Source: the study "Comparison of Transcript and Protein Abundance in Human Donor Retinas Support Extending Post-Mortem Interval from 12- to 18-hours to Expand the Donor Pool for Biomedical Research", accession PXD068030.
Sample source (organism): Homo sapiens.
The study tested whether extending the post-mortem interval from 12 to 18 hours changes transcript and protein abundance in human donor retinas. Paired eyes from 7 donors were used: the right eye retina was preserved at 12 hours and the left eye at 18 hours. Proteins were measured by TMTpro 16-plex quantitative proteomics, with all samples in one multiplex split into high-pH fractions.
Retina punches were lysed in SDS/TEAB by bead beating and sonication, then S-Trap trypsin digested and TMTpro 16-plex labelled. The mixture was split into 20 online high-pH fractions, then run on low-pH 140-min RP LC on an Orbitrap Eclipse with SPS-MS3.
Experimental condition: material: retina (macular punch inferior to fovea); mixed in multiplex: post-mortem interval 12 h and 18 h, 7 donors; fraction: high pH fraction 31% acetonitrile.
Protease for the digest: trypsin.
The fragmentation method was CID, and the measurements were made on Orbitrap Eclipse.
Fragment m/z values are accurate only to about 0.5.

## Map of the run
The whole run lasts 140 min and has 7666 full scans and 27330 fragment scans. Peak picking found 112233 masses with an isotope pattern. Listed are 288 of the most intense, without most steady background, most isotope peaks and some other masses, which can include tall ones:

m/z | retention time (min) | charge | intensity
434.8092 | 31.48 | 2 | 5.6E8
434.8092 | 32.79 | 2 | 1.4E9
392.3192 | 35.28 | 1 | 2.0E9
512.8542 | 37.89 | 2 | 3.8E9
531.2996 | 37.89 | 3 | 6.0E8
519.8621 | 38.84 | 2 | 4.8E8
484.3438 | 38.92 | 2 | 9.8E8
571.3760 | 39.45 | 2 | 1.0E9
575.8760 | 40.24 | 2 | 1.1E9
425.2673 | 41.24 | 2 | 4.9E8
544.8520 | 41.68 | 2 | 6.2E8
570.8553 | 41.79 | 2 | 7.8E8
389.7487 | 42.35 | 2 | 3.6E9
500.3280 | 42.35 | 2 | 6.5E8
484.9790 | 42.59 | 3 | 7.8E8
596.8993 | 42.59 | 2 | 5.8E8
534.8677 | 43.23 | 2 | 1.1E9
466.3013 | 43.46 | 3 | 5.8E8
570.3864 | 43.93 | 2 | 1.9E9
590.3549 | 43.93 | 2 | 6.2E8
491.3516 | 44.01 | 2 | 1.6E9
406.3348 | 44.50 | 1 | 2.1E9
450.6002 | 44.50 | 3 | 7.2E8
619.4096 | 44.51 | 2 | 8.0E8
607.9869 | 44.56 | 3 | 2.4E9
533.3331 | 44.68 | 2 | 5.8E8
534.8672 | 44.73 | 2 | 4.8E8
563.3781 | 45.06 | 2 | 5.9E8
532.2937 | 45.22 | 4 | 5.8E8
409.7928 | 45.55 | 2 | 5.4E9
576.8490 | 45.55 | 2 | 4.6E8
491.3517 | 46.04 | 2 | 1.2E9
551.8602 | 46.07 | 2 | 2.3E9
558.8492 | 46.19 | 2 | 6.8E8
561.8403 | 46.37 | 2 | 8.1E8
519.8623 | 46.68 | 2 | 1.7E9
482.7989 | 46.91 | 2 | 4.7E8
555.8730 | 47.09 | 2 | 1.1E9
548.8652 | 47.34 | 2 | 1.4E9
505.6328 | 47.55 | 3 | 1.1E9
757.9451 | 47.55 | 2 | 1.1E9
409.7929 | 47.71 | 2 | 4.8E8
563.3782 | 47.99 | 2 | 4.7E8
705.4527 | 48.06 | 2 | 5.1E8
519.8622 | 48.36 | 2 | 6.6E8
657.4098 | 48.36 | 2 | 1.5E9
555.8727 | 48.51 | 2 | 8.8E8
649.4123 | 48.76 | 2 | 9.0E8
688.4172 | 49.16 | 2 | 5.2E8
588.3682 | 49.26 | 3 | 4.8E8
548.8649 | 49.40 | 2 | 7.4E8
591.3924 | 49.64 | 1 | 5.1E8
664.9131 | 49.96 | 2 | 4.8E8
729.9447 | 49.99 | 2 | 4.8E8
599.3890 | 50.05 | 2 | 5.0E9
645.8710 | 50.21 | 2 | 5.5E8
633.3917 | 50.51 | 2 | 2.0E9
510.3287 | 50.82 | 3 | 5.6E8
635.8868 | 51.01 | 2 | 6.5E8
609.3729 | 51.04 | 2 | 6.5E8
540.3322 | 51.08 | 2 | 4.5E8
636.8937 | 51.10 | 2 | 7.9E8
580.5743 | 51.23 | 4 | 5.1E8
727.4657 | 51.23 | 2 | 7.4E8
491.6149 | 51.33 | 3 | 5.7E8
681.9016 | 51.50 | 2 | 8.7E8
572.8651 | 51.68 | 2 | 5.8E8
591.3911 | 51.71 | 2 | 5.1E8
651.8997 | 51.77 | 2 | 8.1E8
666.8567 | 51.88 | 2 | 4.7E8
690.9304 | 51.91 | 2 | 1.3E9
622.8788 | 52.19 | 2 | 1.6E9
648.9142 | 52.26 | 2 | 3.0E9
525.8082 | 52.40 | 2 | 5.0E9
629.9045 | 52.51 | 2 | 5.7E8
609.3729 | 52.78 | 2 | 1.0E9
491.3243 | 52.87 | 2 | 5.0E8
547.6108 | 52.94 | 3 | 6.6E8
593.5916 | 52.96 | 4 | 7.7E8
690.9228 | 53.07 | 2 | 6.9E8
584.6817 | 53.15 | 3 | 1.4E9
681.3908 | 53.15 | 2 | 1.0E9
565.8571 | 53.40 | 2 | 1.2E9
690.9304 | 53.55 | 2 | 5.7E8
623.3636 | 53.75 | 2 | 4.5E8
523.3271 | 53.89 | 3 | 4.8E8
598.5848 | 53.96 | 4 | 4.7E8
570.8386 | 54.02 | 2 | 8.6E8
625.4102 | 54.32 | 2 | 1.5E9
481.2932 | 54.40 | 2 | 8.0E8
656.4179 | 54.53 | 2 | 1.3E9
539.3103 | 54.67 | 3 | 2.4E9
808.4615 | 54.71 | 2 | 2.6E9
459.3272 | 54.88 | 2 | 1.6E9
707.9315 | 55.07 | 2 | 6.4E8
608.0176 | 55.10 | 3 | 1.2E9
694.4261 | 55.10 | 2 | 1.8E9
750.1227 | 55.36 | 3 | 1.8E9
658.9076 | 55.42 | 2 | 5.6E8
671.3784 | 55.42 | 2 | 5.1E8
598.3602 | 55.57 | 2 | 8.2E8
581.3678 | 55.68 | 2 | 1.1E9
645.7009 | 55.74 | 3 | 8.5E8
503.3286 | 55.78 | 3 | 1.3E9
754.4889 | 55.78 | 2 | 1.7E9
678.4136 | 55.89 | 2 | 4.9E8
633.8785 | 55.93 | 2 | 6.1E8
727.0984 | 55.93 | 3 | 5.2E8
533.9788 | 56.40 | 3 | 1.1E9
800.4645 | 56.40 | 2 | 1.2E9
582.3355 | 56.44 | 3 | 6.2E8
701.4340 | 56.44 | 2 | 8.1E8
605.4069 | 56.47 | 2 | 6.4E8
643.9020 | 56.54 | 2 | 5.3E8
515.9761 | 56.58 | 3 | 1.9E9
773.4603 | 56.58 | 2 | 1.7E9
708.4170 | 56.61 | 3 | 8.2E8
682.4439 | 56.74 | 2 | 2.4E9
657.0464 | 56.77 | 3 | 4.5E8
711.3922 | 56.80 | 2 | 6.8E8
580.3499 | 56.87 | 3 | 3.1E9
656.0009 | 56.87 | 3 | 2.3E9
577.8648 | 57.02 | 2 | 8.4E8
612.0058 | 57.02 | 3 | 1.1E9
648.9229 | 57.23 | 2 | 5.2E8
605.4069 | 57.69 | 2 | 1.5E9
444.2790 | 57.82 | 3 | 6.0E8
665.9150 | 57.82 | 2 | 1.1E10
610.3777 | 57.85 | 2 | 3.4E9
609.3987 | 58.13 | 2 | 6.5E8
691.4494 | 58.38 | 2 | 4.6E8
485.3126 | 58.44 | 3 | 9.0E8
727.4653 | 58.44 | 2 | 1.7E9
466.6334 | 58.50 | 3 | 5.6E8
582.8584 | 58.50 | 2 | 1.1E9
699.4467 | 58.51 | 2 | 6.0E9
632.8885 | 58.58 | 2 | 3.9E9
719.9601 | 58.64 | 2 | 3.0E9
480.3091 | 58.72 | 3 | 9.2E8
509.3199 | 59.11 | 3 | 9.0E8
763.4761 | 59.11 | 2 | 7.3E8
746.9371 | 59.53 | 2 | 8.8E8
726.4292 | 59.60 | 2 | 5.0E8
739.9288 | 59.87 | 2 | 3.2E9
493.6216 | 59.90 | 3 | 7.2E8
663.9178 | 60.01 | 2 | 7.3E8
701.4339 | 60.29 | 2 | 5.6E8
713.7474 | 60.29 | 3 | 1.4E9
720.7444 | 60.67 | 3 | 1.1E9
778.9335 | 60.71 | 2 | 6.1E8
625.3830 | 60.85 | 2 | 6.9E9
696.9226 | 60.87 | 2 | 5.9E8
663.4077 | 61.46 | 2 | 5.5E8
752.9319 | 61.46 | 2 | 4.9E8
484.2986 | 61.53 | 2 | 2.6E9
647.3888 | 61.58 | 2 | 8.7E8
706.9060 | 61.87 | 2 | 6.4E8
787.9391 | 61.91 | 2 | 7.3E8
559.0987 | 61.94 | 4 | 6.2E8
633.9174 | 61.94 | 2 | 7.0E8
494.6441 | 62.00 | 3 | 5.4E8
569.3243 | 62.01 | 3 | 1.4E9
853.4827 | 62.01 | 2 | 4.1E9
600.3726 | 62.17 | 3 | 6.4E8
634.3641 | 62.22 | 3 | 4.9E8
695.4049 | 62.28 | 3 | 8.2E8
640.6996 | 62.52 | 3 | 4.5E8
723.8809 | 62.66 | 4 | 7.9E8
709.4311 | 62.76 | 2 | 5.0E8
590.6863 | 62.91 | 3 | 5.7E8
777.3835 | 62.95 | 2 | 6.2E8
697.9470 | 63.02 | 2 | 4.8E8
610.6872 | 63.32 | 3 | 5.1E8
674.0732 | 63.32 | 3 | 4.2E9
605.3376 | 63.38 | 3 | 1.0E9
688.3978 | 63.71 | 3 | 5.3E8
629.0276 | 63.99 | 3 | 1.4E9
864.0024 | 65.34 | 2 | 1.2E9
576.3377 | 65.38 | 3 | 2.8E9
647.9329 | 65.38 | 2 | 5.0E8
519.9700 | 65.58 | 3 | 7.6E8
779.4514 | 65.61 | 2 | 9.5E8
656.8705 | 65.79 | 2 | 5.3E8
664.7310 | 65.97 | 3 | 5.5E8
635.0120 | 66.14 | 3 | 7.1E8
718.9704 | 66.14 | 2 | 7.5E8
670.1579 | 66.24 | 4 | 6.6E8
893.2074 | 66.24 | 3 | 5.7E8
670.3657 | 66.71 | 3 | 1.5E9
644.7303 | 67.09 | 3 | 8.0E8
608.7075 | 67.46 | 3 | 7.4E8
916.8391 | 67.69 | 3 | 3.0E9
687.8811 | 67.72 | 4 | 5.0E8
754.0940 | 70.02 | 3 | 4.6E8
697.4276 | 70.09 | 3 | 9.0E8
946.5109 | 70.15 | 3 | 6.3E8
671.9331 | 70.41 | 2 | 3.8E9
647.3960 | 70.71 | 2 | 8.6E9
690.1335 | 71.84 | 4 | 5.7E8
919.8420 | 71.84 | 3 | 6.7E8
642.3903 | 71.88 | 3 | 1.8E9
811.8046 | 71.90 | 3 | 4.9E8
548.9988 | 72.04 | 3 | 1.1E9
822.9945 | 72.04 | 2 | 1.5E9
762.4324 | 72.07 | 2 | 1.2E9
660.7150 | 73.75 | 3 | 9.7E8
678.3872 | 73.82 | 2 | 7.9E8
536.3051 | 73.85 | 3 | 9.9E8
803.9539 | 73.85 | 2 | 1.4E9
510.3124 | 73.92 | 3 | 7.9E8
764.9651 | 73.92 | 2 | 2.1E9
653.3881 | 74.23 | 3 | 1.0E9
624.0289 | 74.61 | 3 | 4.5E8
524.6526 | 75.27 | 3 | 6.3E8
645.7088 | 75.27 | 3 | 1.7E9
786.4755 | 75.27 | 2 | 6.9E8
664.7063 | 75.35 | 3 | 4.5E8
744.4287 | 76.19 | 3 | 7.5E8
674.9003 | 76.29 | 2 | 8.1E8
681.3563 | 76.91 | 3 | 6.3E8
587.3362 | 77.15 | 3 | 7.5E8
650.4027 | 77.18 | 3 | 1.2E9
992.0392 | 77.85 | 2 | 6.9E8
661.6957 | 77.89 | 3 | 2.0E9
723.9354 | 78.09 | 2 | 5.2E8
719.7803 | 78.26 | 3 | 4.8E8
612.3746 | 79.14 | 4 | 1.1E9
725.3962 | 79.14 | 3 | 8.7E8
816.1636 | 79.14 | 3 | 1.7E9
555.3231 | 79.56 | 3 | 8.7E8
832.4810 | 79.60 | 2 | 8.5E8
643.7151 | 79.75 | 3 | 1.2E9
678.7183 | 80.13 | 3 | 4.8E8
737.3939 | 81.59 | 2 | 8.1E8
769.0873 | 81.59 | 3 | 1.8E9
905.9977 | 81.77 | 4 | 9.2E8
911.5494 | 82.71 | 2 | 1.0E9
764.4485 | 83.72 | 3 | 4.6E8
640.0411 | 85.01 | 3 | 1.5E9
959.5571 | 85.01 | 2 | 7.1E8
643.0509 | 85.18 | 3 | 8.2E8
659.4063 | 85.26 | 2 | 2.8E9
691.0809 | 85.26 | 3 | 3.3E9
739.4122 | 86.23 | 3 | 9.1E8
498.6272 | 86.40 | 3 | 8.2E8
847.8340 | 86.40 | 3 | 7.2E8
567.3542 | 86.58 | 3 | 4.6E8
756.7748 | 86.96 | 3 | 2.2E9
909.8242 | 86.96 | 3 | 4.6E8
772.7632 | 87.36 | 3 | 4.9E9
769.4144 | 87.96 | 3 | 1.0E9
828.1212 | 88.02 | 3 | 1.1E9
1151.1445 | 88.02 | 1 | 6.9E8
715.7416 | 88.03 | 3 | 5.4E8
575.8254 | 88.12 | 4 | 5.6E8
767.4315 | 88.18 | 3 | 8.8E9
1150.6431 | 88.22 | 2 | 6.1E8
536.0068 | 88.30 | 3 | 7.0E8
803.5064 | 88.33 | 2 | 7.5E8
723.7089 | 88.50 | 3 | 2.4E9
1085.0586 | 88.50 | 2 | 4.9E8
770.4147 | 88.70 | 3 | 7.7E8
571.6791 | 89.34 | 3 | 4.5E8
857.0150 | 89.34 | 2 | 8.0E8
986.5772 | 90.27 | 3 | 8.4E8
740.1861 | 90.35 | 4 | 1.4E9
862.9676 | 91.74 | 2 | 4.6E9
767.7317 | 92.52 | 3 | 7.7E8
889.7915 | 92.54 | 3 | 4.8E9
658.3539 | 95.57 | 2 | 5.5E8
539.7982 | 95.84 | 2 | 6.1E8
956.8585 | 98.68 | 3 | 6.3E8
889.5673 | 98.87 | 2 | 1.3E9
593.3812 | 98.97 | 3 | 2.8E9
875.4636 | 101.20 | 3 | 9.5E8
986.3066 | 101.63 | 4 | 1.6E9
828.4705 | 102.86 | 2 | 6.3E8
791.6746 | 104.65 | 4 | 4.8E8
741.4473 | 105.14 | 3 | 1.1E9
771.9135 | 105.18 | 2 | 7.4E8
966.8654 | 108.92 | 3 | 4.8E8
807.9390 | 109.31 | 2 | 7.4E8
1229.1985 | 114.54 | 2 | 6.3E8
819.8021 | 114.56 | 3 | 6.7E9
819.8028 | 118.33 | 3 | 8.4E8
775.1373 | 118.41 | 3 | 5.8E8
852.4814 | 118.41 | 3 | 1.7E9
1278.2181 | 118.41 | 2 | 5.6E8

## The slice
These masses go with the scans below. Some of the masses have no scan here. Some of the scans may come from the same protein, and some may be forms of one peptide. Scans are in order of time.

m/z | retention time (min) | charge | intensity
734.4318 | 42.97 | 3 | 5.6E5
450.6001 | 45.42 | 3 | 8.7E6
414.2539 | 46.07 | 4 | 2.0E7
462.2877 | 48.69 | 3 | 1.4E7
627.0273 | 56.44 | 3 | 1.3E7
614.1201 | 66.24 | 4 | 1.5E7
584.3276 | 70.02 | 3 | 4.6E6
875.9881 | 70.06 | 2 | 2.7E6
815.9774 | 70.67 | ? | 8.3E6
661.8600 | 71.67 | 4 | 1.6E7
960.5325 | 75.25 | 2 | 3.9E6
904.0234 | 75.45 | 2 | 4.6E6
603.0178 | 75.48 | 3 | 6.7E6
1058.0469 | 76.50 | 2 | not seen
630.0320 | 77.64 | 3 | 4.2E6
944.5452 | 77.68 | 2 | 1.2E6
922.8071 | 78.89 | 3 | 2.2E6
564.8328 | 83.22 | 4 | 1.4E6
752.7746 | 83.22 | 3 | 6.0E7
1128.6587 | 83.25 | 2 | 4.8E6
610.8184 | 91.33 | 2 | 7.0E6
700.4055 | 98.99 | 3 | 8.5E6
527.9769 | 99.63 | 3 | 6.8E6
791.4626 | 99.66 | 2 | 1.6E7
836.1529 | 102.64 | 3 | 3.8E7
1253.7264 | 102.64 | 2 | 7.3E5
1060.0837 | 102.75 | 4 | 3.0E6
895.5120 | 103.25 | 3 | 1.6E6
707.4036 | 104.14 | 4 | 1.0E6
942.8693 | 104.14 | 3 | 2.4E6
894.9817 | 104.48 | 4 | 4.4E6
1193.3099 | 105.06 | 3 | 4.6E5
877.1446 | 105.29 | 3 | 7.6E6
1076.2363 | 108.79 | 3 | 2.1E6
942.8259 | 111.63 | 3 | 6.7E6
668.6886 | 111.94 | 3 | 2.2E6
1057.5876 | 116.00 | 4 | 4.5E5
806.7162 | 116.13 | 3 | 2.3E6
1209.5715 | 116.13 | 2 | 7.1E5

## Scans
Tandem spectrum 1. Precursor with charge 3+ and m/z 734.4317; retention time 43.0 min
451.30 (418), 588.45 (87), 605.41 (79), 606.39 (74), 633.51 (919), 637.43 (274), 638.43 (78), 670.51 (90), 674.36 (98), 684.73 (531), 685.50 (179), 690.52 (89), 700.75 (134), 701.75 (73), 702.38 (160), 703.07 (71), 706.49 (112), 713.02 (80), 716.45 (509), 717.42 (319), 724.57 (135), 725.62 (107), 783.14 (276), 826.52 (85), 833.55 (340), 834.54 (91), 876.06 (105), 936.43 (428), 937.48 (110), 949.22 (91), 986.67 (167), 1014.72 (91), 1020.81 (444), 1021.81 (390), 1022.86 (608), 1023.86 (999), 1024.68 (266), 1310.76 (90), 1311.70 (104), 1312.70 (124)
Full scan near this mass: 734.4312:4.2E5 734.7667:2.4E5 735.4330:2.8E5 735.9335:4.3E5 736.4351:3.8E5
Fragment annotation: [(633.51, "y6^2+"), (684.73, "b7^2+"), (936.43, "b6"), (451.30, "y1"), (833.55, "y5"), (783.14, "y9^2+ or b9^2+"), (637.43, "y3"), (724.57, "b8-H2O^2+"), (937.48, "b6 isotope"), (876.06, "b11^2+"), (834.54, "y5 isotope"), (826.52, "b10^2+"), (638.43, "y3 isotope")]
Peptide matches:
- (+304.21)-SNMSPDK(+304.21)PVSVK(+304.21): near certain
Source protein: Isoform 3 of Sodium bicarbonate cotransporter 3 (SLC4A7, Q9Y6M7-3) (or a close relative)

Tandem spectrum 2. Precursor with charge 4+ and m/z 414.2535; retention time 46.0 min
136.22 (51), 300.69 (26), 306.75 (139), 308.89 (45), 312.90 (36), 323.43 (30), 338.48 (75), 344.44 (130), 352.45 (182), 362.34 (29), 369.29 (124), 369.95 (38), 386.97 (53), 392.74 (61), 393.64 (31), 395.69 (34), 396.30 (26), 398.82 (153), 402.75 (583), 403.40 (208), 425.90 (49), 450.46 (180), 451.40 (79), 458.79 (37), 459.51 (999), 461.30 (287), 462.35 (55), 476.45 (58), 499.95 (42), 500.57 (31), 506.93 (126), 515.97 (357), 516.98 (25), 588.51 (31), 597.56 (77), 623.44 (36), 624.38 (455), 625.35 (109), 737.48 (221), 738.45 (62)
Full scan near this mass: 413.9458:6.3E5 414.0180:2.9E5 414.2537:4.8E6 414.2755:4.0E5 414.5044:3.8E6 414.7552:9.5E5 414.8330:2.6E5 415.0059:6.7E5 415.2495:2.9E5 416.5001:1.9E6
Fragment annotation: [(459.51, "y7^2+"), (402.75, "y6^2+"), (737.48, "b1"), (450.46, "y7-H2O^2+"), (306.75, "y7^3+"), (369.29, "b1^2+"), (738.45, "b1 isotope"), (136.22, "Y immonium"), (425.90, "b2^2+"), (588.51, "y4")]
Peptide matches:
- (+304.21)-K(+304.21)LESHLYR: very likely
Source protein: Bromodomain and PHD finger-containing protein 3 (BRPF3, Q9ULD4)

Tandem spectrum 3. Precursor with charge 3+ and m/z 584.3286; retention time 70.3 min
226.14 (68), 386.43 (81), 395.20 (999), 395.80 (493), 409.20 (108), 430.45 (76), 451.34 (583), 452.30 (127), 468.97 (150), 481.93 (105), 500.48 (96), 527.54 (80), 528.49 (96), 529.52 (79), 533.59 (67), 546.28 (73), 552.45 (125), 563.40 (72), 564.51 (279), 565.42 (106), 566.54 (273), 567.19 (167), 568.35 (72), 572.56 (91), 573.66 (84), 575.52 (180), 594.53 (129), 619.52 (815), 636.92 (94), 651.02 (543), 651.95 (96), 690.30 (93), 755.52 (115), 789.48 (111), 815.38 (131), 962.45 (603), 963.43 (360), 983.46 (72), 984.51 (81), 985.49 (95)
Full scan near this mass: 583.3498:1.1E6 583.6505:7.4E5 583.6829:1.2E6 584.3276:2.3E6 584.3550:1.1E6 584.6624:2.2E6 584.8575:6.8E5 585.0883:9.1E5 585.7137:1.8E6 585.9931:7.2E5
Fragment annotation: [(395.20, "y4^2+"), (962.45, "b5"), (451.34, "y1"), (651.02, "b8^2+"), (963.43, "b5 isotope"), (564.51, "y2"), (468.97, "y5^2+"), (815.38, "b4"), (594.53, "b7^2+"), (452.30, "y1 isotope"), (789.48, "y4"), (565.42, "y2 isotope"), (481.93, "b5^2+"), (546.28, "y2-H2O"), (226.14, "y1^2+")]
Peptide matches:
- (+304.21)-YSEMFPQIK(+304.21): very likely
Source protein: Sodium- and chloride-dependent transporter XTRP3 (SLC6A20, Q9NP91)

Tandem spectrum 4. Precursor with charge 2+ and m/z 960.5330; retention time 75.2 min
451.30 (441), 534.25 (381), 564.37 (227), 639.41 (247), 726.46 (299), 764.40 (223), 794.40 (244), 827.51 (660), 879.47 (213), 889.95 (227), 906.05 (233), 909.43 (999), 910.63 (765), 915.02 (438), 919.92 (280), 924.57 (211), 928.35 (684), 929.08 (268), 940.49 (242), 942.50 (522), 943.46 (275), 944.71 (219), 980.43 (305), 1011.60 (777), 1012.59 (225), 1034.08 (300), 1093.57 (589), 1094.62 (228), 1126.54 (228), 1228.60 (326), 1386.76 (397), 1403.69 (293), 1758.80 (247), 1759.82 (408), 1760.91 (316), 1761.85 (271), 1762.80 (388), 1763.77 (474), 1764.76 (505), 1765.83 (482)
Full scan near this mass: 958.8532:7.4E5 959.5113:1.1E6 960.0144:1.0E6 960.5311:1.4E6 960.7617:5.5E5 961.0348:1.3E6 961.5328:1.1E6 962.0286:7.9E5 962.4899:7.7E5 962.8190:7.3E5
Fragment annotation: [(909.43, "b6"), (1011.60, "y7"), (827.51, "y5"), (1093.57, "b8"), (451.30, "y1"), (1386.76, "y10"), (534.25, "b3"), (980.43, "b7"), (726.46, "y4"), (639.41, "y3"), (794.40, "b5"), (940.49, "y6"), (1094.62, "b8 isotope"), (1126.54, "y8"), (1012.59, "y7 isotope")]
Peptide matches:
- (+304.21)-GGDLFDAITSSTK(+304.21): near certain
Source protein: Serine/threonine-protein kinase DCLK2 (DCLK2, Q8N568)

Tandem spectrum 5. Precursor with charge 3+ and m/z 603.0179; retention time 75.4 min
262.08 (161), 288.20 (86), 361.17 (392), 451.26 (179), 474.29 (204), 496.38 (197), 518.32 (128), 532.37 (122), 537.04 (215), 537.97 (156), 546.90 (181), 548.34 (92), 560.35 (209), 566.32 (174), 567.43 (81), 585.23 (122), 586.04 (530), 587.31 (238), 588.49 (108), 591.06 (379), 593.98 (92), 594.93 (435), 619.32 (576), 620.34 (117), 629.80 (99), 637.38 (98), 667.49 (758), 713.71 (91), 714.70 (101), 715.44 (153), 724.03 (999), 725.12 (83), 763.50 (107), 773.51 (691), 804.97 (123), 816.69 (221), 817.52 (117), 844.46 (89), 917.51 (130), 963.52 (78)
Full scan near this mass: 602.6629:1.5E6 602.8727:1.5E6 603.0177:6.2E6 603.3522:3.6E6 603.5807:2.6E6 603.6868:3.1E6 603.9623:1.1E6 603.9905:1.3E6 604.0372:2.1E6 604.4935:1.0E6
Fragment annotation: [(724.03, "b10^2+"), (667.49, "b9^2+"), (773.51, "b11^2+"), (619.32, "b3"), (586.04, "y10-H2O^2+"), (594.93, "y10^2+"), (361.17, "y3"), (587.31, "y5"), (474.29, "y4"), (496.38, "b6^2+"), (262.08, "y2"), (715.44, "y6"), (532.37, "b2"), (620.34, "b3 isotope"), (588.49, "y5 isotope"), (844.46, "b5"), (963.52, "y8")]
Peptide matches:
- (+304.21)-NLSPQFTQLLVSR: near certain
Source protein: Peflin (PEF1, Q9UBV8)

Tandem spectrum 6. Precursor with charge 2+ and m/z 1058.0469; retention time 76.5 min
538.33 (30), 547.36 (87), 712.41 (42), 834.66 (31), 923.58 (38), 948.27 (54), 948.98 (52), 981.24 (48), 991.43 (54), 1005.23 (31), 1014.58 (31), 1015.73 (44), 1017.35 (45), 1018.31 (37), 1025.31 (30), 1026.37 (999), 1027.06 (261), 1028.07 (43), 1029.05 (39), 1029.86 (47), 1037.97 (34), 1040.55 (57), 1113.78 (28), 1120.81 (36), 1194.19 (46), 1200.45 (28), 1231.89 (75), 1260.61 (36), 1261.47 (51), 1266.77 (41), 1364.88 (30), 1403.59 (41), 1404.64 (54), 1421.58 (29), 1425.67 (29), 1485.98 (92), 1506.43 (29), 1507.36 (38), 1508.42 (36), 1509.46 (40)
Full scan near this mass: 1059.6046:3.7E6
Fragment annotation: [(1026.37, "b7"), (712.41, "b3"), (1403.59, "y13")]
Peptide matches:
- (+304.21)-M(+15.99)FIGGLSWQTSPDSLR: toss-up
Source protein: RNA-binding protein Musashi homolog 2 (MSI2, Q96DH6), if the peptide is right

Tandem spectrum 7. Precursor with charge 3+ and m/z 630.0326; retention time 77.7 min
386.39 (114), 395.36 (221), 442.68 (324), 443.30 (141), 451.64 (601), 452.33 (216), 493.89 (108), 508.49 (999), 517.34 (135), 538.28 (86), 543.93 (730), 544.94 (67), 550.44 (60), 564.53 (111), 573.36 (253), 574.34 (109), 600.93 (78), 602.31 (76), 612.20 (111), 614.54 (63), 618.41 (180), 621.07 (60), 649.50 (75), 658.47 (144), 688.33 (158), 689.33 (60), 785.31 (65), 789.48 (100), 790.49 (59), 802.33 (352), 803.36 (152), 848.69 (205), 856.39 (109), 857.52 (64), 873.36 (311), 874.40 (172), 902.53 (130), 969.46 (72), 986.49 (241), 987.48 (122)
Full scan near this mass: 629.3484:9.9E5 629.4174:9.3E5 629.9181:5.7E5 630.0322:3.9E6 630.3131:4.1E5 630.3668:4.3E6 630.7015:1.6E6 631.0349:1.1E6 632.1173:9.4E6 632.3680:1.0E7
Fragment annotation: [(508.49, "b7^2+"), (543.93, "b8^2+"), (802.33, "y7"), (873.36, "y8"), (573.36, "y5"), (986.49, "y9"), (395.36, "b5^2+"), (848.69, "b14-H2O^2+"), (874.40, "y8 isotope"), (688.33, "y6"), (803.36, "y7 isotope"), (658.47, "b10^2+"), (902.53, "b6"), (987.48, "y9 isotope"), (856.39, "y8-NH3"), (493.89, "y9^2+"), (789.48, "b5"), (969.46, "y9-NH3"), (785.31, "y7-NH3"), (550.44, "y10^2+"), (689.33, "y6 isotope"), (790.49, "b5 isotope")]
Peptide matches:
- (+304.21)-GLVNTLLANDPTSLR: near certain
Source protein: Serine/threonine-protein kinase mTOR (MTOR, P42345)

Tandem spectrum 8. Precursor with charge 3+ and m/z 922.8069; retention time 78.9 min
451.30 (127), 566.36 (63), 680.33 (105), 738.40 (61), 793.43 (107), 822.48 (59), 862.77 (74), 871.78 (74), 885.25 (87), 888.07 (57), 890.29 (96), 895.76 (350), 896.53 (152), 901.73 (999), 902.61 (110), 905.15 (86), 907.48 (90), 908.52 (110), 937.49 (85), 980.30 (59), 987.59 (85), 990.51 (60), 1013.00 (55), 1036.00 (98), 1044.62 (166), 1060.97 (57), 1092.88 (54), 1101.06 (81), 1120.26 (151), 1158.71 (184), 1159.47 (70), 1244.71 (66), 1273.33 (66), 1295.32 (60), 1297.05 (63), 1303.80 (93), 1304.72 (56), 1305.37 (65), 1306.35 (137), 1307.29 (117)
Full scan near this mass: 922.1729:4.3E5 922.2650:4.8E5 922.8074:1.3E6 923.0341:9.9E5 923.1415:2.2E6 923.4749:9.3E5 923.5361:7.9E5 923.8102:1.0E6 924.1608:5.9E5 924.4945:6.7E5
Fragment annotation: [(1158.71, "b17^2+"), (1044.62, "y6 or b15^2+"), (451.30, "y1"), (793.43, "y4 or b4"), (680.33, "b3"), (907.48, "y5"), (987.59, "y14^2+ or b14^2+"), (1101.06, "b16^2+"), (566.36, "y2"), (822.48, "a5")]
Peptide matches:
- (+304.21)-LFDLGETYAFNM(+15.99)HNNLDK(+304.21): very likely
Source protein: Isoform 3 of Sodium bicarbonate cotransporter 3 (SLC4A7, Q9Y6M7-3) (or a close relative)

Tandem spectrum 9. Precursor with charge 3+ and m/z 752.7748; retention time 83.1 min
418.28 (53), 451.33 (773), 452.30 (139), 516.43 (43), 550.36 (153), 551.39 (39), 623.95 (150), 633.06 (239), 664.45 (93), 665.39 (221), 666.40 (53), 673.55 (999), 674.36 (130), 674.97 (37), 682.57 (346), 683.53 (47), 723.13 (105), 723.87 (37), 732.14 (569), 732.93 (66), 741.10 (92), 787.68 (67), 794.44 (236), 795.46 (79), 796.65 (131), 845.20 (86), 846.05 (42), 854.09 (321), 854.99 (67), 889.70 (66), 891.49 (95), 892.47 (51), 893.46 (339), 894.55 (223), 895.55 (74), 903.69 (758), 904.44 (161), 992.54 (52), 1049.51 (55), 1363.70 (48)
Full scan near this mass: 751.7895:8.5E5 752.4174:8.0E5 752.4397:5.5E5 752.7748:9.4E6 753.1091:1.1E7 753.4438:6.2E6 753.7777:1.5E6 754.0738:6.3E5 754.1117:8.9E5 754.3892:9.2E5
Fragment annotation: [(673.55, "b11-H2O^2+"), (451.33, "y1"), (903.69, "b15^2+"), (732.14, "b12^2+"), (682.57, "b11^2+"), (893.46, "y5"), (854.09, "b14^2+"), (633.06, "b10^2+"), (794.44, "y4"), (894.55, "y5 isotope"), (665.39, "y3"), (550.36, "y2"), (623.95, "b10-H2O^2+"), (452.30, "y1 isotope"), (796.65, "b13^2+"), (723.13, "b12-H2O^2+"), (891.49, "b6"), (664.45, "b3"), (845.20, "b14-H2O^2+"), (795.46, "y4 isotope"), (1049.51, "b8"), (418.28, "b1"), (666.40, "y3 isotope"), (992.54, "y6"), (892.47, "b6 isotope"), (1363.70, "b11"), (516.43, "b8-H2O^2+"), (551.39, "y2 isotope")]
Peptide matches:
- (+304.21)-IFVGGLSANTVVEDVK(+304.21): near certain
Source protein: RNA-binding protein Musashi homolog 2 (MSI2, Q96DH6)

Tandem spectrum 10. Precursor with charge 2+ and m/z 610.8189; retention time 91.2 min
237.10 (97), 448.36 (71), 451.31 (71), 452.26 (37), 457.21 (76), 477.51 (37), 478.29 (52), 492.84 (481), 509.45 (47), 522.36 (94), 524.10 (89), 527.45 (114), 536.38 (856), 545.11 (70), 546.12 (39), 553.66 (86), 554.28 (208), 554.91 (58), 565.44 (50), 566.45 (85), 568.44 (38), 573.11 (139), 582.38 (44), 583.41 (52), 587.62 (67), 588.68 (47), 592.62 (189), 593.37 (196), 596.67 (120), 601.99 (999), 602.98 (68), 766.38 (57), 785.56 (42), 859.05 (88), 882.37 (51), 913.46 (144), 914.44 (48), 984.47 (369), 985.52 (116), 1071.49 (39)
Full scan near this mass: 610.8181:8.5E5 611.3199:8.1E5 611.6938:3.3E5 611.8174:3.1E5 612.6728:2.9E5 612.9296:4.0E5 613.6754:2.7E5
Fragment annotation: [(601.99, "precursor-H2O^2+"), (984.47, "b6"), (913.46, "b5"), (985.52, "b6 isotope"), (237.10, "y2"), (524.10, "y5-H2O"), (766.38, "b4"), (565.44, "b2"), (914.44, "b5 isotope"), (1071.49, "b7")]
Peptide matches:
- (+304.21)-FLNSFASM: near certain
Source protein: NADH dehydrogenase [ubiquinone] 1 alpha subcomplex subunit 9, mitochondrial (NDUFA9, Q16795)

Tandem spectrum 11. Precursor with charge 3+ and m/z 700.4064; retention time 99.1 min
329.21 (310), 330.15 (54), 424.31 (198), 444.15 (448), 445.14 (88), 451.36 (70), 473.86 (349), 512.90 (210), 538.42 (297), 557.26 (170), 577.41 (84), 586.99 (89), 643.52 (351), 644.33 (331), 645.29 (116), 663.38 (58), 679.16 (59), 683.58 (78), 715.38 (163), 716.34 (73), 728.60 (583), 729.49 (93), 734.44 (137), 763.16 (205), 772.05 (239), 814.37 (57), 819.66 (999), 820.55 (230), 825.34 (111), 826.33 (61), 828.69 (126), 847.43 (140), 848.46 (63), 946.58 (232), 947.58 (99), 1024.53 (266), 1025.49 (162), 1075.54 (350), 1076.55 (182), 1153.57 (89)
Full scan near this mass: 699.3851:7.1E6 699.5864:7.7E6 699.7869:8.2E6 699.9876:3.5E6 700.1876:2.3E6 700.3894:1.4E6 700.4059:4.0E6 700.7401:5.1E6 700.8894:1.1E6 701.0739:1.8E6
Fragment annotation: [(819.66, "b14-H2O^2+"), (728.60, "b12^2+"), (444.15, "y4"), (643.52, "b10^2+"), (1075.54, "b8"), (473.86, "b7^2+"), (644.33, "y6"), (329.21, "y3"), (538.42, "b8^2+"), (1024.53, "y10"), (772.05, "b13^2+"), (946.58, "b7"), (512.90, "y10^2+"), (763.16, "b13-H2O^2+"), (424.31, "b6^2+"), (1076.55, "b8 isotope"), (557.26, "y5"), (715.38, "y7"), (1025.49, "y10 isotope"), (847.43, "b6"), (734.44, "b5"), (828.69, "b14^2+"), (645.29, "y6 isotope"), (947.58, "b7 isotope"), (586.99, "b9^2+"), (1153.57, "y11"), (445.14, "y4 isotope"), (577.41, "y11^2+"), (683.58, "y13^2+"), (848.46, "b6 isotope"), (663.38, "b4"), (814.37, "y8")]
Peptide matches:
- (+304.21)-SGTLALVEPLVASLDPGR: near certain
Source protein: NAD(+) hydrolase SARM1 (SARM1, Q6SZW1)

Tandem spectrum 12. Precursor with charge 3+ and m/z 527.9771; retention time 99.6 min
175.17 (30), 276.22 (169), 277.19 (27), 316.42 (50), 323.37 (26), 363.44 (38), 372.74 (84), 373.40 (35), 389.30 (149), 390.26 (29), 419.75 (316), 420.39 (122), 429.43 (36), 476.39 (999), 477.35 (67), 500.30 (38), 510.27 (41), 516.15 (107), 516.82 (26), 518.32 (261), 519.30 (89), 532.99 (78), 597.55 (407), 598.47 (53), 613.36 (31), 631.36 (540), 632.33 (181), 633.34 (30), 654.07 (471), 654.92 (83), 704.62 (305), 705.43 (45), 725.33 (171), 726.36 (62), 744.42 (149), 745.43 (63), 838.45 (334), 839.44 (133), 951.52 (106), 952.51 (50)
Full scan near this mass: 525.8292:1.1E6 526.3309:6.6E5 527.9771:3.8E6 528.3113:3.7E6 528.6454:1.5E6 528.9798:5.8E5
Fragment annotation: [(476.39, "b6^2+"), (631.36, "y5"), (654.07, "b9^2+"), (597.55, "b8^2+"), (838.45, "b5"), (419.75, "b5^2+"), (704.62, "b10^2+"), (518.32, "y4"), (632.33, "y5 isotope"), (725.33, "b4"), (276.22, "y2"), (389.30, "y3"), (744.42, "y6"), (839.44, "b5 isotope"), (951.52, "b6"), (519.30, "y4 isotope"), (372.74, "y6^2+"), (532.99, "b7^2+"), (745.43, "y6 isotope"), (726.36, "b4 isotope"), (952.51, "b6 isotope"), (316.42, "y5^2+"), (500.30, "y4-H2O"), (429.43, "y7^2+"), (613.36, "y5-H2O"), (175.17, "y1"), (390.26, "y3 isotope")]
Peptide matches:
- (+304.21)-SFDALLIELTR: near certain
Source protein: Serine/threonine-protein kinase DCLK2 (DCLK2, Q8N568)

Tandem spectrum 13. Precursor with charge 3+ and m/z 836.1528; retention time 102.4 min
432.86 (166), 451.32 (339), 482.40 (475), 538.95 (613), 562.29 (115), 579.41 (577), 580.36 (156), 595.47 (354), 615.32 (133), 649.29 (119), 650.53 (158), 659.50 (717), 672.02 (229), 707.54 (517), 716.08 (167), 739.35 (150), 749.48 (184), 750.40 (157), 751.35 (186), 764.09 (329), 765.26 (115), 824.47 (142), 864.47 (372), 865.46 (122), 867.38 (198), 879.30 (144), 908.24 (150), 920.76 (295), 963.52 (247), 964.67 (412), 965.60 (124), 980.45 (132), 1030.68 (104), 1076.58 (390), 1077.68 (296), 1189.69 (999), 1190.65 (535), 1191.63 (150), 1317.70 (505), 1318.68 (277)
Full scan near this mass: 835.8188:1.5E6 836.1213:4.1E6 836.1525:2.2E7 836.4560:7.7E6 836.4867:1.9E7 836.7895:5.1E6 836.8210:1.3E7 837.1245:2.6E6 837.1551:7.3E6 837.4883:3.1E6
Fragment annotation: [(1189.69, "b8"), (659.50, "y9^2+"), (538.95, "b7^2+"), (579.41, "y2"), (1190.65, "b8 isotope"), (1317.70, "y9"), (482.40, "b6^2+"), (964.67, "b15^2+"), (1076.58, "b7"), (864.47, "y5 or b5"), (595.47, "b8^2+"), (451.32, "y1"), (1077.68, "b7 isotope"), (1318.68, "y9 isotope"), (963.52, "b6"), (751.35, "b4"), (749.48, "y4"), (716.08, "y10^2+"), (432.86, "y5^2+ or b5^2+"), (650.53, "y9-H2O^2+"), (580.36, "y2 isotope"), (908.24, "b14^2+"), (562.29, "y2-NH3")]
Peptide matches:
- (+304.21)-DLSMIVLLPNEIDGLQK(+304.21): near certain
Source protein: Serpin B3 (SERPINB3, P29508) (or a close relative)

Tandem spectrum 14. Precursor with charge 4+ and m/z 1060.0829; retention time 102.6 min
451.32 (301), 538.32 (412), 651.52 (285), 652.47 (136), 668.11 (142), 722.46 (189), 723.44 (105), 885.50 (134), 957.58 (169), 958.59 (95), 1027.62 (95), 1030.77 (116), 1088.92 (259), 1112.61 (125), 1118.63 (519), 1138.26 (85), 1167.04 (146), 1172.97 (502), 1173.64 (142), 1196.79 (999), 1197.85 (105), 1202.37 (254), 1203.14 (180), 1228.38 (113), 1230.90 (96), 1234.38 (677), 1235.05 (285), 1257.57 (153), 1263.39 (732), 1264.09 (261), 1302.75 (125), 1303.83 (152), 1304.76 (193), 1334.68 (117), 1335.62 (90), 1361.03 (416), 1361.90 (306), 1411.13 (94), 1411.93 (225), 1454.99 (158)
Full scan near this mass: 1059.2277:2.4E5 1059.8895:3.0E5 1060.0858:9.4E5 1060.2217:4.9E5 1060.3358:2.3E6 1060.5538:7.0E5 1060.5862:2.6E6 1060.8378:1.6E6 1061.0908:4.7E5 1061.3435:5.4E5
Fragment annotation: [(1361.03, "b19^2+"), (538.32, "y2"), (451.32, "y1"), (1235.05, "y29^3+"), (651.52, "y3"), (1202.37, "b16^2+"), (722.46, "y4"), (1454.99, "b21^2+"), (652.47, "y3 isotope"), (885.50, "y5"), (1302.75, "b9"), (1030.77, "b13^2+"), (723.44, "y4 isotope"), (1230.90, "b17^2+"), (1027.62, "y7")]
Peptide matches:
- (+304.21)-VMPSLVEEIPLDK(+304.21)DDLGFITSSQSAAYAISK(+304.21): near certain
Source protein: Glucose-6-phosphate exchanger SLC37A4 (SLC37A4, O43826)

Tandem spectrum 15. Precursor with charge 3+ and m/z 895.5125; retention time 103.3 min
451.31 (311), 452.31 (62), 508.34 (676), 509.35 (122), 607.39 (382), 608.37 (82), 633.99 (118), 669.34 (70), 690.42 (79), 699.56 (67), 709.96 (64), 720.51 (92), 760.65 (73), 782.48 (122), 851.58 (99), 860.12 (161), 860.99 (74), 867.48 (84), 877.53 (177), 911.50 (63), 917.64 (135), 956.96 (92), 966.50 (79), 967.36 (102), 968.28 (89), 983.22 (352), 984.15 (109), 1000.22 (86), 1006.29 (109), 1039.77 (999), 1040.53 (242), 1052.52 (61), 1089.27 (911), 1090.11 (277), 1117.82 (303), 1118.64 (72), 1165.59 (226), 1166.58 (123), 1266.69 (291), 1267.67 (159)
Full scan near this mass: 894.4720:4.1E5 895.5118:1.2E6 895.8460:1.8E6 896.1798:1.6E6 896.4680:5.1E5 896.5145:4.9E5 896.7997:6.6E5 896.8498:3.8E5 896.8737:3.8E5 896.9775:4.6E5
Fragment annotation: [(1039.77, "b17^2+"), (1089.27, "b18^2+"), (508.34, "y2"), (607.39, "y3"), (983.22, "b16^2+"), (451.31, "y1"), (1117.82, "b19^2+"), (1266.69, "b10"), (1165.59, "b9"), (860.12, "b14^2+"), (1267.67, "b10 isotope"), (917.64, "b15^2+"), (1166.58, "b9 isotope"), (509.35, "y2 isotope"), (633.99, "b10^2+"), (851.58, "y5"), (720.51, "y4"), (608.37, "y3 isotope"), (690.42, "b5"), (966.50, "y6"), (760.65, "y11^2+"), (709.96, "y10^2+"), (452.31, "y1 isotope"), (1052.52, "b8")]
Peptide matches:
- (+304.21)-TAGGVFQSITPIEIDMIVGK(+304.21): near certain
Source protein: Profilin-2 (PFN2, P35080)

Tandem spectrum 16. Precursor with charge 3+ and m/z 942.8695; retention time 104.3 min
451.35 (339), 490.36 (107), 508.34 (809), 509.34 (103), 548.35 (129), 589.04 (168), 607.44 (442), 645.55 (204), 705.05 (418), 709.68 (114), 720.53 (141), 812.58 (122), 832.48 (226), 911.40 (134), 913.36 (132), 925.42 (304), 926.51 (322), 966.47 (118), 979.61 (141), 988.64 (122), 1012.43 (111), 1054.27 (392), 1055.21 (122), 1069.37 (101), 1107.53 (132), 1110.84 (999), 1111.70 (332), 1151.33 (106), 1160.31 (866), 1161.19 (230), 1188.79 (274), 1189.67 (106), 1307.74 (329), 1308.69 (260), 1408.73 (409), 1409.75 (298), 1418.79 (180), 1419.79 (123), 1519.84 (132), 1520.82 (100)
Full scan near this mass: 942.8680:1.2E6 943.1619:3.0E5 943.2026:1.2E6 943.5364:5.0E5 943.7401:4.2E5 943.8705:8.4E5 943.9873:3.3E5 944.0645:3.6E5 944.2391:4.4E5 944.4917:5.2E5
Relative to scan 15, the neutral mass is about 142.07 Da heavier. Shared peaks include that scan's y1, y2, y3, y4 and y6. Moved by the same mass, divided by the ion's charge: that scan's b5 to 832.48 (b7 here), b9 to 1307.74 (b11 here), b10 to 1408.73 (b12 here), b10^2+ to 705.05 (b12^2+ here), b15^2+ to 988.64 (b17^2+ here).
Fragment annotation: [(1110.84, "b19^2+"), (1160.31, "b20^2+"), (508.34, "y2"), (607.44, "y3"), (705.05, "b12^2+"), (1408.73, "b12"), (1054.27, "b18^2+"), (451.35, "y1"), (1307.74, "b11"), (1409.75, "b12 isotope"), (1188.79, "b21^2+"), (1308.69, "b11 isotope"), (832.48, "b7"), (645.55, "b11-H2O^2+"), (1418.79, "y10"), (979.61, "b8 or b17-H2O^2+"), (720.53, "y4"), (1519.84, "y11"), (1107.53, "b9"), (548.35, "b3"), (1419.79, "y10 isotope"), (988.64, "b17^2+"), (966.47, "y6"), (490.36, "y2-H2O or b8^2+"), (1151.33, "b20-H2O^2+"), (509.34, "y2 isotope"), (1520.82, "y11 isotope")]
Peptide matches:
- (+304.21)-AATAGGVFQSITPIEIDMIVGK(+304.21): near certain
Source protein: Profilin-2 (PFN2, P35080)

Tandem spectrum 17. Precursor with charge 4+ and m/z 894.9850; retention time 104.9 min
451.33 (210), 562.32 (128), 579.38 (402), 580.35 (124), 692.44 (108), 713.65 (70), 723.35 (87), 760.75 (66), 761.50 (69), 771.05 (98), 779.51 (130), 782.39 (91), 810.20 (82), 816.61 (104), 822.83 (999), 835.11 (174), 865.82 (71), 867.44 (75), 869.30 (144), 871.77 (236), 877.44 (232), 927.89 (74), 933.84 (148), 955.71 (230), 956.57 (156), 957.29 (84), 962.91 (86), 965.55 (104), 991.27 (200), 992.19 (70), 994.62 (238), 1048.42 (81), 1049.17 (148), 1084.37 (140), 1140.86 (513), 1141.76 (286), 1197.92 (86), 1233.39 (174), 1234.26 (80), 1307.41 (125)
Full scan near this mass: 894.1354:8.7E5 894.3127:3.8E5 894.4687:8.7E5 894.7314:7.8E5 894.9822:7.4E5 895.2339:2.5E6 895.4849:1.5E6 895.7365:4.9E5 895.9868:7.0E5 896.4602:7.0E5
Fragment annotation: [(1140.86, "b19^2+"), (579.38, "y2"), (955.71, "b15^2+"), (451.33, "y1"), (991.27, "b16^2+"), (1233.39, "b21^2+"), (835.11, "b13^2+"), (1084.37, "b18^2+"), (779.51, "y4"), (562.32, "b3"), (580.35, "y2 isotope"), (692.44, "y3"), (965.55, "y6"), (771.05, "b12^2+"), (1197.92, "b20^2+"), (1048.42, "b17^2+"), (713.65, "b11^2+"), (761.50, "y4-H2O")]
Peptide matches:
- (+304.21)-SGLAIVSQHDLDQLQADAINAFGESLQK(+304.21): near certain
Source protein: Nuclear pore complex protein Nup205 (NUP205, Q92621)

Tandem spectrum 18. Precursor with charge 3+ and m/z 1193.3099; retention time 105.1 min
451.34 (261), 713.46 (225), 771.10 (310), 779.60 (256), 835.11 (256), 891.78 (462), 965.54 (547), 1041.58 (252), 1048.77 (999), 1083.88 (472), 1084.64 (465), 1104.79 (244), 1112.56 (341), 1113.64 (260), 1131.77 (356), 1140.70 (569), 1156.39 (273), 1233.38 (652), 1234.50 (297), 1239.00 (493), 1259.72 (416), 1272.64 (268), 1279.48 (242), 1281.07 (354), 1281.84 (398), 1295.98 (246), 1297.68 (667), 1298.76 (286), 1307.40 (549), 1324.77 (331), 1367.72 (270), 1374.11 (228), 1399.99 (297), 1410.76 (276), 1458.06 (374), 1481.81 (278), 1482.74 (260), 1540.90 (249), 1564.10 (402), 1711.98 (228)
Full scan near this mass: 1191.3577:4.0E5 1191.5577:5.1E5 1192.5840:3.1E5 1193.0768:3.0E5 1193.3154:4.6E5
Fragment annotation: [(1048.77, "b17^2+"), (1297.68, "y9"), (1233.38, "b21^2+"), (1140.70, "b19^2+"), (965.54, "y6"), (1083.88, "b18^2+"), (891.78, "b14^2+"), (1564.10, "b27^2+"), (1131.77, "b19-H2O^2+"), (1112.56, "y7"), (771.10, "b12^2+"), (1399.99, "b24^2+"), (1298.76, "y9 isotope"), (1481.81, "y11"), (1410.76, "y10"), (451.34, "y1"), (1482.74, "y11 isotope"), (1113.64, "y7 isotope"), (779.60, "y4"), (835.11, "b13^2+"), (1540.90, "b12"), (713.46, "b11^2+")]
Peptide matches:
- (+304.21)-SGLAIVSQHDLDQLQADAINAFGESLQK(+304.21) isolated at M+1: very likely
Source protein: Nuclear pore complex protein Nup205 (NUP205, Q92621)

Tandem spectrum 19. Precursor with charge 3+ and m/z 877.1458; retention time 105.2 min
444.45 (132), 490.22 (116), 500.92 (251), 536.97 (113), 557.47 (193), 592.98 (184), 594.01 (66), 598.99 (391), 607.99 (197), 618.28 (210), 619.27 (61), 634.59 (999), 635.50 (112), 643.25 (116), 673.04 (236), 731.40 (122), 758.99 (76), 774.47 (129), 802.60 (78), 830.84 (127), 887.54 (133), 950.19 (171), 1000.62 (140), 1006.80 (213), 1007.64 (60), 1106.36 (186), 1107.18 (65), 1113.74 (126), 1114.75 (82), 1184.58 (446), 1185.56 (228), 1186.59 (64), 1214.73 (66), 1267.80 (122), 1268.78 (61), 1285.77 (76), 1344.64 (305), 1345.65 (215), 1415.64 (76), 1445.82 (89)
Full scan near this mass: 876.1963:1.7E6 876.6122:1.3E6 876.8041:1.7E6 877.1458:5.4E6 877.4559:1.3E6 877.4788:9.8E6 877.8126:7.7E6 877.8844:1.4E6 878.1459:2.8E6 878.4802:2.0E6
Fragment annotation: [(1184.58, "y10"), (1344.64, "y11"), (500.92, "b6^2+"), (673.04, "y11^2+"), (1185.56, "y10 isotope"), (1345.65, "y11 isotope"), (1006.80, "b15^2+"), (618.28, "y5"), (607.99, "b8^2+"), (557.47, "b7^2+"), (1106.36, "b17^2+"), (592.98, "y10^2+"), (950.19, "b14^2+"), (1000.62, "b6"), (887.54, "b5"), (444.45, "b5^2+"), (774.47, "b4"), (1113.74, "b7"), (1267.80, "b9-H2O"), (731.40, "y6"), (490.22, "y4"), (1445.82, "b10"), (1114.75, "b7 isotope"), (1285.77, "b9"), (758.99, "y13^2+"), (1415.64, "y12"), (1214.73, "b8"), (619.27, "y5 isotope")]
Peptide matches:
- (+304.21)-QLVEIILTAC(+57.02)PQDLIQAEDR: near certain
Source protein: Nuclear pore complex protein Nup205 (NUP205, Q92621)

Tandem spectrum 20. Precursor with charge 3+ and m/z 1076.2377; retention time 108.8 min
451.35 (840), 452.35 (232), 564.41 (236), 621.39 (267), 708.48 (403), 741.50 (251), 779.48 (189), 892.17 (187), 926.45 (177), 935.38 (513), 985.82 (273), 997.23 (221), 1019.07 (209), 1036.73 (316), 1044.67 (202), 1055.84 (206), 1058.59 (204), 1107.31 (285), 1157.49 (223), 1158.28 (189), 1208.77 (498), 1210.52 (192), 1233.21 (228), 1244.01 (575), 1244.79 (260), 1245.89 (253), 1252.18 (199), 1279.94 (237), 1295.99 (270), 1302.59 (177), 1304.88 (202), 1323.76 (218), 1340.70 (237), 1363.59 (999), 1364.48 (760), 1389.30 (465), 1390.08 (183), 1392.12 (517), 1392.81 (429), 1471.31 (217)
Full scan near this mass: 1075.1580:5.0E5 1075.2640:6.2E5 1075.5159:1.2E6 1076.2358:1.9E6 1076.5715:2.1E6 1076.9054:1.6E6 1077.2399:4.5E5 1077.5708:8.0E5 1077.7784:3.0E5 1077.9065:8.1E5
Fragment annotation: [(1363.59, "y25^2+"), (451.35, "y1"), (1244.01, "y22^2+"), (1392.12, "y26^2+"), (935.38, "y15^2+"), (708.48, "y4"), (1107.31, "y19^2+"), (985.82, "y16^2+"), (621.39, "y3"), (741.50, "y11^2+ or b8"), (1340.70, "b15-H2O"), (564.41, "y2"), (452.35, "y1 isotope"), (1157.49, "y20^2+"), (779.48, "y5")]
Peptide matches:
- (+42.01)-MLGTGPAAATTAATTSSNVSVLQQFASGLK(+304.21): very likely
Source protein: Serine/threonine-protein kinase mTOR (MTOR, P42345)

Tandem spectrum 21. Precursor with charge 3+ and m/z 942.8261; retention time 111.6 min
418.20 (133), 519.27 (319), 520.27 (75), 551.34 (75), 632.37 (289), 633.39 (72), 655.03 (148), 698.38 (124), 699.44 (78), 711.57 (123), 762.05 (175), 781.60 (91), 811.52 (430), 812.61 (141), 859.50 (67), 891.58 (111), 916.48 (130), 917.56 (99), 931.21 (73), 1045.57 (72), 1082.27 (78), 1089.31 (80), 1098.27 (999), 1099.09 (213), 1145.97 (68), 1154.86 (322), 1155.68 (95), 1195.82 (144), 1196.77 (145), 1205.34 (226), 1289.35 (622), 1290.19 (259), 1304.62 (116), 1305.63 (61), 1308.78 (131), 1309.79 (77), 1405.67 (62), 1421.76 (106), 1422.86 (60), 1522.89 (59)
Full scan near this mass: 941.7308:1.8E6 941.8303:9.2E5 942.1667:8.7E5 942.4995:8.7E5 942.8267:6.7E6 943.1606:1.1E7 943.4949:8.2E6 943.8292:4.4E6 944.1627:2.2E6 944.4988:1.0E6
Fragment annotation: [(1098.27, "b18^2+"), (1289.35, "b21-H2O^2+"), (811.52, "b4"), (1154.86, "b19^2+"), (519.27, "y4"), (632.37, "y5"), (1205.34, "b20^2+"), (762.05, "b11^2+"), (655.03, "b9^2+"), (812.61, "b4 isotope"), (418.20, "y3"), (1308.78, "b9"), (916.48, "y8"), (698.38, "b3"), (711.57, "b10^2+"), (1304.62, "y12"), (891.58, "b14^2+"), (1421.76, "b10"), (781.60, "b12-H2O^2+"), (1089.31, "b18-H2O^2+"), (1309.79, "b9 isotope"), (551.34, "b2"), (520.27, "y4 isotope"), (1045.57, "y9"), (633.39, "y5 isotope"), (859.50, "y7"), (1405.67, "y13"), (1305.63, "y12 isotope"), (1422.86, "b10 isotope"), (1522.89, "b11")]
Peptide matches:
- (+304.21)-FVFLPDGDILTGDSEGNILTWGR: near certain
Source protein: Echinoderm microtubule-associated protein-like 3 (EML3, Q32P44)

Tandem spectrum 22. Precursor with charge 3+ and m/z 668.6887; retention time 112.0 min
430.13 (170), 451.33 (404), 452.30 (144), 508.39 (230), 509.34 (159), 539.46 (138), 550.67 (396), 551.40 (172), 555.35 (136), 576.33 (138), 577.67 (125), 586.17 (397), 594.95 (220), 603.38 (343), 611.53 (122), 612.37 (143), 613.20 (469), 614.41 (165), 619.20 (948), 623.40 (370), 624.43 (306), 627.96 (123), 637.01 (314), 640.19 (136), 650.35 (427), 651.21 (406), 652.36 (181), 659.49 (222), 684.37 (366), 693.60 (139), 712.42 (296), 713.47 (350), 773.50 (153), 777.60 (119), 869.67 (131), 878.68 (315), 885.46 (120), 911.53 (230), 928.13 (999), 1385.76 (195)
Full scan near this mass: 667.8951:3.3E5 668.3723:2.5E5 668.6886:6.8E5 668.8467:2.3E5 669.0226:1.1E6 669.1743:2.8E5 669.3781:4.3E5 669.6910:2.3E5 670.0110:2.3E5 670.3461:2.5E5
Fragment annotation: [(928.13, "b13^2+"), (619.20, "y5"), (586.17, "b7^2+"), (684.37, "b9-H2O^2+"), (878.68, "b12^2+"), (637.01, "b8^2+"), (1385.76, "b9"), (773.50, "b10^2+"), (693.60, "b9^2+"), (869.67, "b12-H2O^2+"), (627.96, "b8-H2O^2+")]
Peptide matches:
- (+304.21)-YLYDQLATIC(+57.02)PIVM: toss-up
Source protein: Glutamate--cysteine ligase catalytic subunit (GCLC, P48506), if the peptide is right

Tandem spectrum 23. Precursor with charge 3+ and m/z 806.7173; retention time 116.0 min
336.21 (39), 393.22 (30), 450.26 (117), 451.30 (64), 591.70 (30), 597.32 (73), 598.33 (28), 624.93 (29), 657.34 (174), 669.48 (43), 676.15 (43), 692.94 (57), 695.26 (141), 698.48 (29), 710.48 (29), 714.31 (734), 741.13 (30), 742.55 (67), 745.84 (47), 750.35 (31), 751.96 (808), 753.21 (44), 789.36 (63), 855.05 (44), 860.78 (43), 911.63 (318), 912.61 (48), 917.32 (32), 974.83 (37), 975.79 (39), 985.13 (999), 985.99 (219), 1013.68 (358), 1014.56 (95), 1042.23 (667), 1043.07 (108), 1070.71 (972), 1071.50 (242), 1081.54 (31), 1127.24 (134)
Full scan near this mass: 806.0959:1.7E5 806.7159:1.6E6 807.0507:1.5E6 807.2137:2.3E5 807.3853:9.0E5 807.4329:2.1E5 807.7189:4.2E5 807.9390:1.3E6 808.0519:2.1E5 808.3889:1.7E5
Fragment annotation: [(985.13, "b17^2+"), (1070.71, "b20^2+"), (1042.23, "b19^2+"), (1013.68, "b18^2+"), (911.63, "b16^2+"), (1127.24, "b21^2+"), (450.26, "y5"), (597.32, "y6"), (669.48, "b12^2+"), (336.21, "y3"), (1081.54, "y10"), (393.22, "y4"), (710.48, "y7"), (598.33, "y6 isotope")]
Peptide matches:
- (+304.21)-EGSGGGGGMDDIFSHIFGGGLF: very likely
Source protein: DnaJ homolog subfamily A member 2 (DNAJA2, O60884)

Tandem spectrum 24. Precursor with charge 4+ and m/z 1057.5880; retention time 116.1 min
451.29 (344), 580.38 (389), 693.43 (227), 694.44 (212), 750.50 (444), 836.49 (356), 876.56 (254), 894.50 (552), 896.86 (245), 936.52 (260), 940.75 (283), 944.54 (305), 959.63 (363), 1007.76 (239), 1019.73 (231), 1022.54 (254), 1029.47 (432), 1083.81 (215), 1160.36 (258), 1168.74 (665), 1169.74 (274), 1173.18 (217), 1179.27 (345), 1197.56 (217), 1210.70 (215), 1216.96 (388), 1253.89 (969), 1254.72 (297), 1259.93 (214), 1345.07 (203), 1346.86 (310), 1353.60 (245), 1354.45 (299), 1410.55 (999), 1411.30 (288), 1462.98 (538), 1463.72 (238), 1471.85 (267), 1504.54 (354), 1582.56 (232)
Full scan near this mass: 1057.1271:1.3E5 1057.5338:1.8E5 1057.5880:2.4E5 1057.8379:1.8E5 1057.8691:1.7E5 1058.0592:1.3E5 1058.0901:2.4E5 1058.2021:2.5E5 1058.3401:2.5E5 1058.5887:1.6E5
Fragment annotation: [(1410.55, "b20^2+"), (1253.89, "b17^2+"), (1168.74, "b15^2+"), (750.50, "y4"), (580.38, "y2"), (1504.54, "b22^2+"), (451.29, "y1"), (936.52, "y6"), (876.56, "a5"), (1022.54, "y19-H2O^2+"), (1353.60, "b19^2+"), (1007.76, "y7"), (1582.56, "b24^2+"), (693.43, "y3"), (1197.56, "b16^2+"), (1083.81, "b13^2+")]
Peptide matches:
- (+304.21)-LELFPVELEK(+304.21)DEDGLGISIIGMGVGADAGLEK(+304.21): very likely
Source protein: Neurabin-1 (PPP1R9A, Q9ULJ8)

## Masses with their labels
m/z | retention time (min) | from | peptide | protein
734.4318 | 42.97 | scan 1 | (+304.21)-SNMSPDK(+304.21)PVSVK(+304.21) | SLC4A7 (or a close relative)
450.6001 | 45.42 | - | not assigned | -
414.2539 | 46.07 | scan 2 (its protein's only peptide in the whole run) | (+304.21)-K(+304.21)LESHLYR | BRPF3 (rests on one peptide)
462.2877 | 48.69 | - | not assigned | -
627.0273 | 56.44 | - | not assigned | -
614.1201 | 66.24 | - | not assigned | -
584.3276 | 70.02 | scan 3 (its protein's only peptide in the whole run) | (+304.21)-YSEMFPQIK(+304.21) | SLC6A20 (rests on one peptide)
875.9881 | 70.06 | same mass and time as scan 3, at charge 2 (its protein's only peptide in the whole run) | (+304.21)-YSEMFPQIK(+304.21) | SLC6A20 (rests on one peptide)
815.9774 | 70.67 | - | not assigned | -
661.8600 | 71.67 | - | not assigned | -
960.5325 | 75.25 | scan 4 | (+304.21)-GGDLFDAITSSTK(+304.21) | DCLK2
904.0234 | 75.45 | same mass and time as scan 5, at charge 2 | (+304.21)-NLSPQFTQLLVSR | PEF1
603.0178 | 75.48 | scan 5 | (+304.21)-NLSPQFTQLLVSR | PEF1
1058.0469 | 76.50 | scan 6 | (+304.21)-M(+15.99)FIGGLSWQTSPDSLR (only a guess) | MSI2, if the peptide is right
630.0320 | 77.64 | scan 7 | (+304.21)-GLVNTLLANDPTSLR | MTOR
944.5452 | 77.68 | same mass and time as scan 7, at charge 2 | (+304.21)-GLVNTLLANDPTSLR | MTOR
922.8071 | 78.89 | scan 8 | (+304.21)-LFDLGETYAFNM(+15.99)HNNLDK(+304.21) | SLC4A7 (or a close relative)
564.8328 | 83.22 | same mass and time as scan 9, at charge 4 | (+304.21)-IFVGGLSANTVVEDVK(+304.21) | MSI2
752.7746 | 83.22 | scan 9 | (+304.21)-IFVGGLSANTVVEDVK(+304.21) | MSI2
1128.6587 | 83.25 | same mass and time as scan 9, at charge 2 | (+304.21)-IFVGGLSANTVVEDVK(+304.21) | MSI2
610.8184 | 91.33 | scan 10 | (+304.21)-FLNSFASM | NDUFA9
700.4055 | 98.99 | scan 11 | (+304.21)-SGTLALVEPLVASLDPGR | SARM1
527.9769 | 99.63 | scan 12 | (+304.21)-SFDALLIELTR | DCLK2
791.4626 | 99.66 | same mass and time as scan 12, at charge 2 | (+304.21)-SFDALLIELTR | DCLK2
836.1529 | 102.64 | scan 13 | (+304.21)-DLSMIVLLPNEIDGLQK(+304.21) | SERPINB3 (or a close relative)
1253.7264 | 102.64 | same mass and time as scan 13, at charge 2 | (+304.21)-DLSMIVLLPNEIDGLQK(+304.21) | SERPINB3 (or a close relative)
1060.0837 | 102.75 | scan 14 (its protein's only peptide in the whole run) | (+304.21)-VMPSLVEEIPLDK(+304.21)DDLGFITSSQSAAYAISK(+304.21) | SLC37A4 (rests on one peptide)
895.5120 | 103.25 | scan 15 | (+304.21)-TAGGVFQSITPIEIDMIVGK(+304.21) | PFN2
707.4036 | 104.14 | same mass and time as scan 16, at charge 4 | (+304.21)-AATAGGVFQSITPIEIDMIVGK(+304.21) | PFN2
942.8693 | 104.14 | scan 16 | (+304.21)-AATAGGVFQSITPIEIDMIVGK(+304.21) | PFN2
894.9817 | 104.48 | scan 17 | (+304.21)-SGLAIVSQHDLDQLQADAINAFGESLQK(+304.21) | NUP205
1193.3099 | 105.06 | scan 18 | (+304.21)-SGLAIVSQHDLDQLQADAINAFGESLQK(+304.21) isolated at M+1 | NUP205
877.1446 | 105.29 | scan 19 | (+304.21)-QLVEIILTAC(+57.02)PQDLIQAEDR | NUP205
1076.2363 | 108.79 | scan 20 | (+42.01)-MLGTGPAAATTAATTSSNVSVLQQFASGLK(+304.21) | MTOR
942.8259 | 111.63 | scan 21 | (+304.21)-FVFLPDGDILTGDSEGNILTWGR | EML3
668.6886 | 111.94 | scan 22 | (+304.21)-YLYDQLATIC(+57.02)PIVM (uncertain) | GCLC, if the peptide is right
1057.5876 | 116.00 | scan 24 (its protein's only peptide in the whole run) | (+304.21)-LELFPVELEK(+304.21)DEDGLGISIIGMGVGADAGLEK(+304.21) | PPP1R9A (rests on one peptide)
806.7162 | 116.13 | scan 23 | (+304.21)-EGSGGGGGMDDIFSHIFGGGLF | DNAJA2
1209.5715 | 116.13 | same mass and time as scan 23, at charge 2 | (+304.21)-EGSGGGGGMDDIFSHIFGGGLF | DNAJA2

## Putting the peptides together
- Scans 1 and 8: 2 peptides of Isoform 3 of Sodium bicarbonate cotransporter 3 (SLC4A7, Q9Y6M7-3). These scans cover residues 529-546 and 1007-1018 of its 1018 residues. Each could also come from a close relative.
- Scans 4 and 12: 2 peptides of Serine/threonine-protein kinase DCLK2 (DCLK2, Q8N568). These scans cover residues 98-108 and 474-486 of its 766 residues.
- Scans 7 and 20: 2 peptides of Serine/threonine-protein kinase mTOR (MTOR, P42345). These scans cover residues 1-30 and 2203-2217 of its 2549 residues.
- Scans 15 and 16: 2 peptides of Profilin-2 (PFN2, P35080). These scans cover residues 33-54 of its 140 residues.
- Scans 17, 18 and 19: 2 peptides of Nuclear pore complex protein Nup205 (NUP205, Q92621). These scans cover residues 1288-1307 and 1950-1977 of its 2012 residues.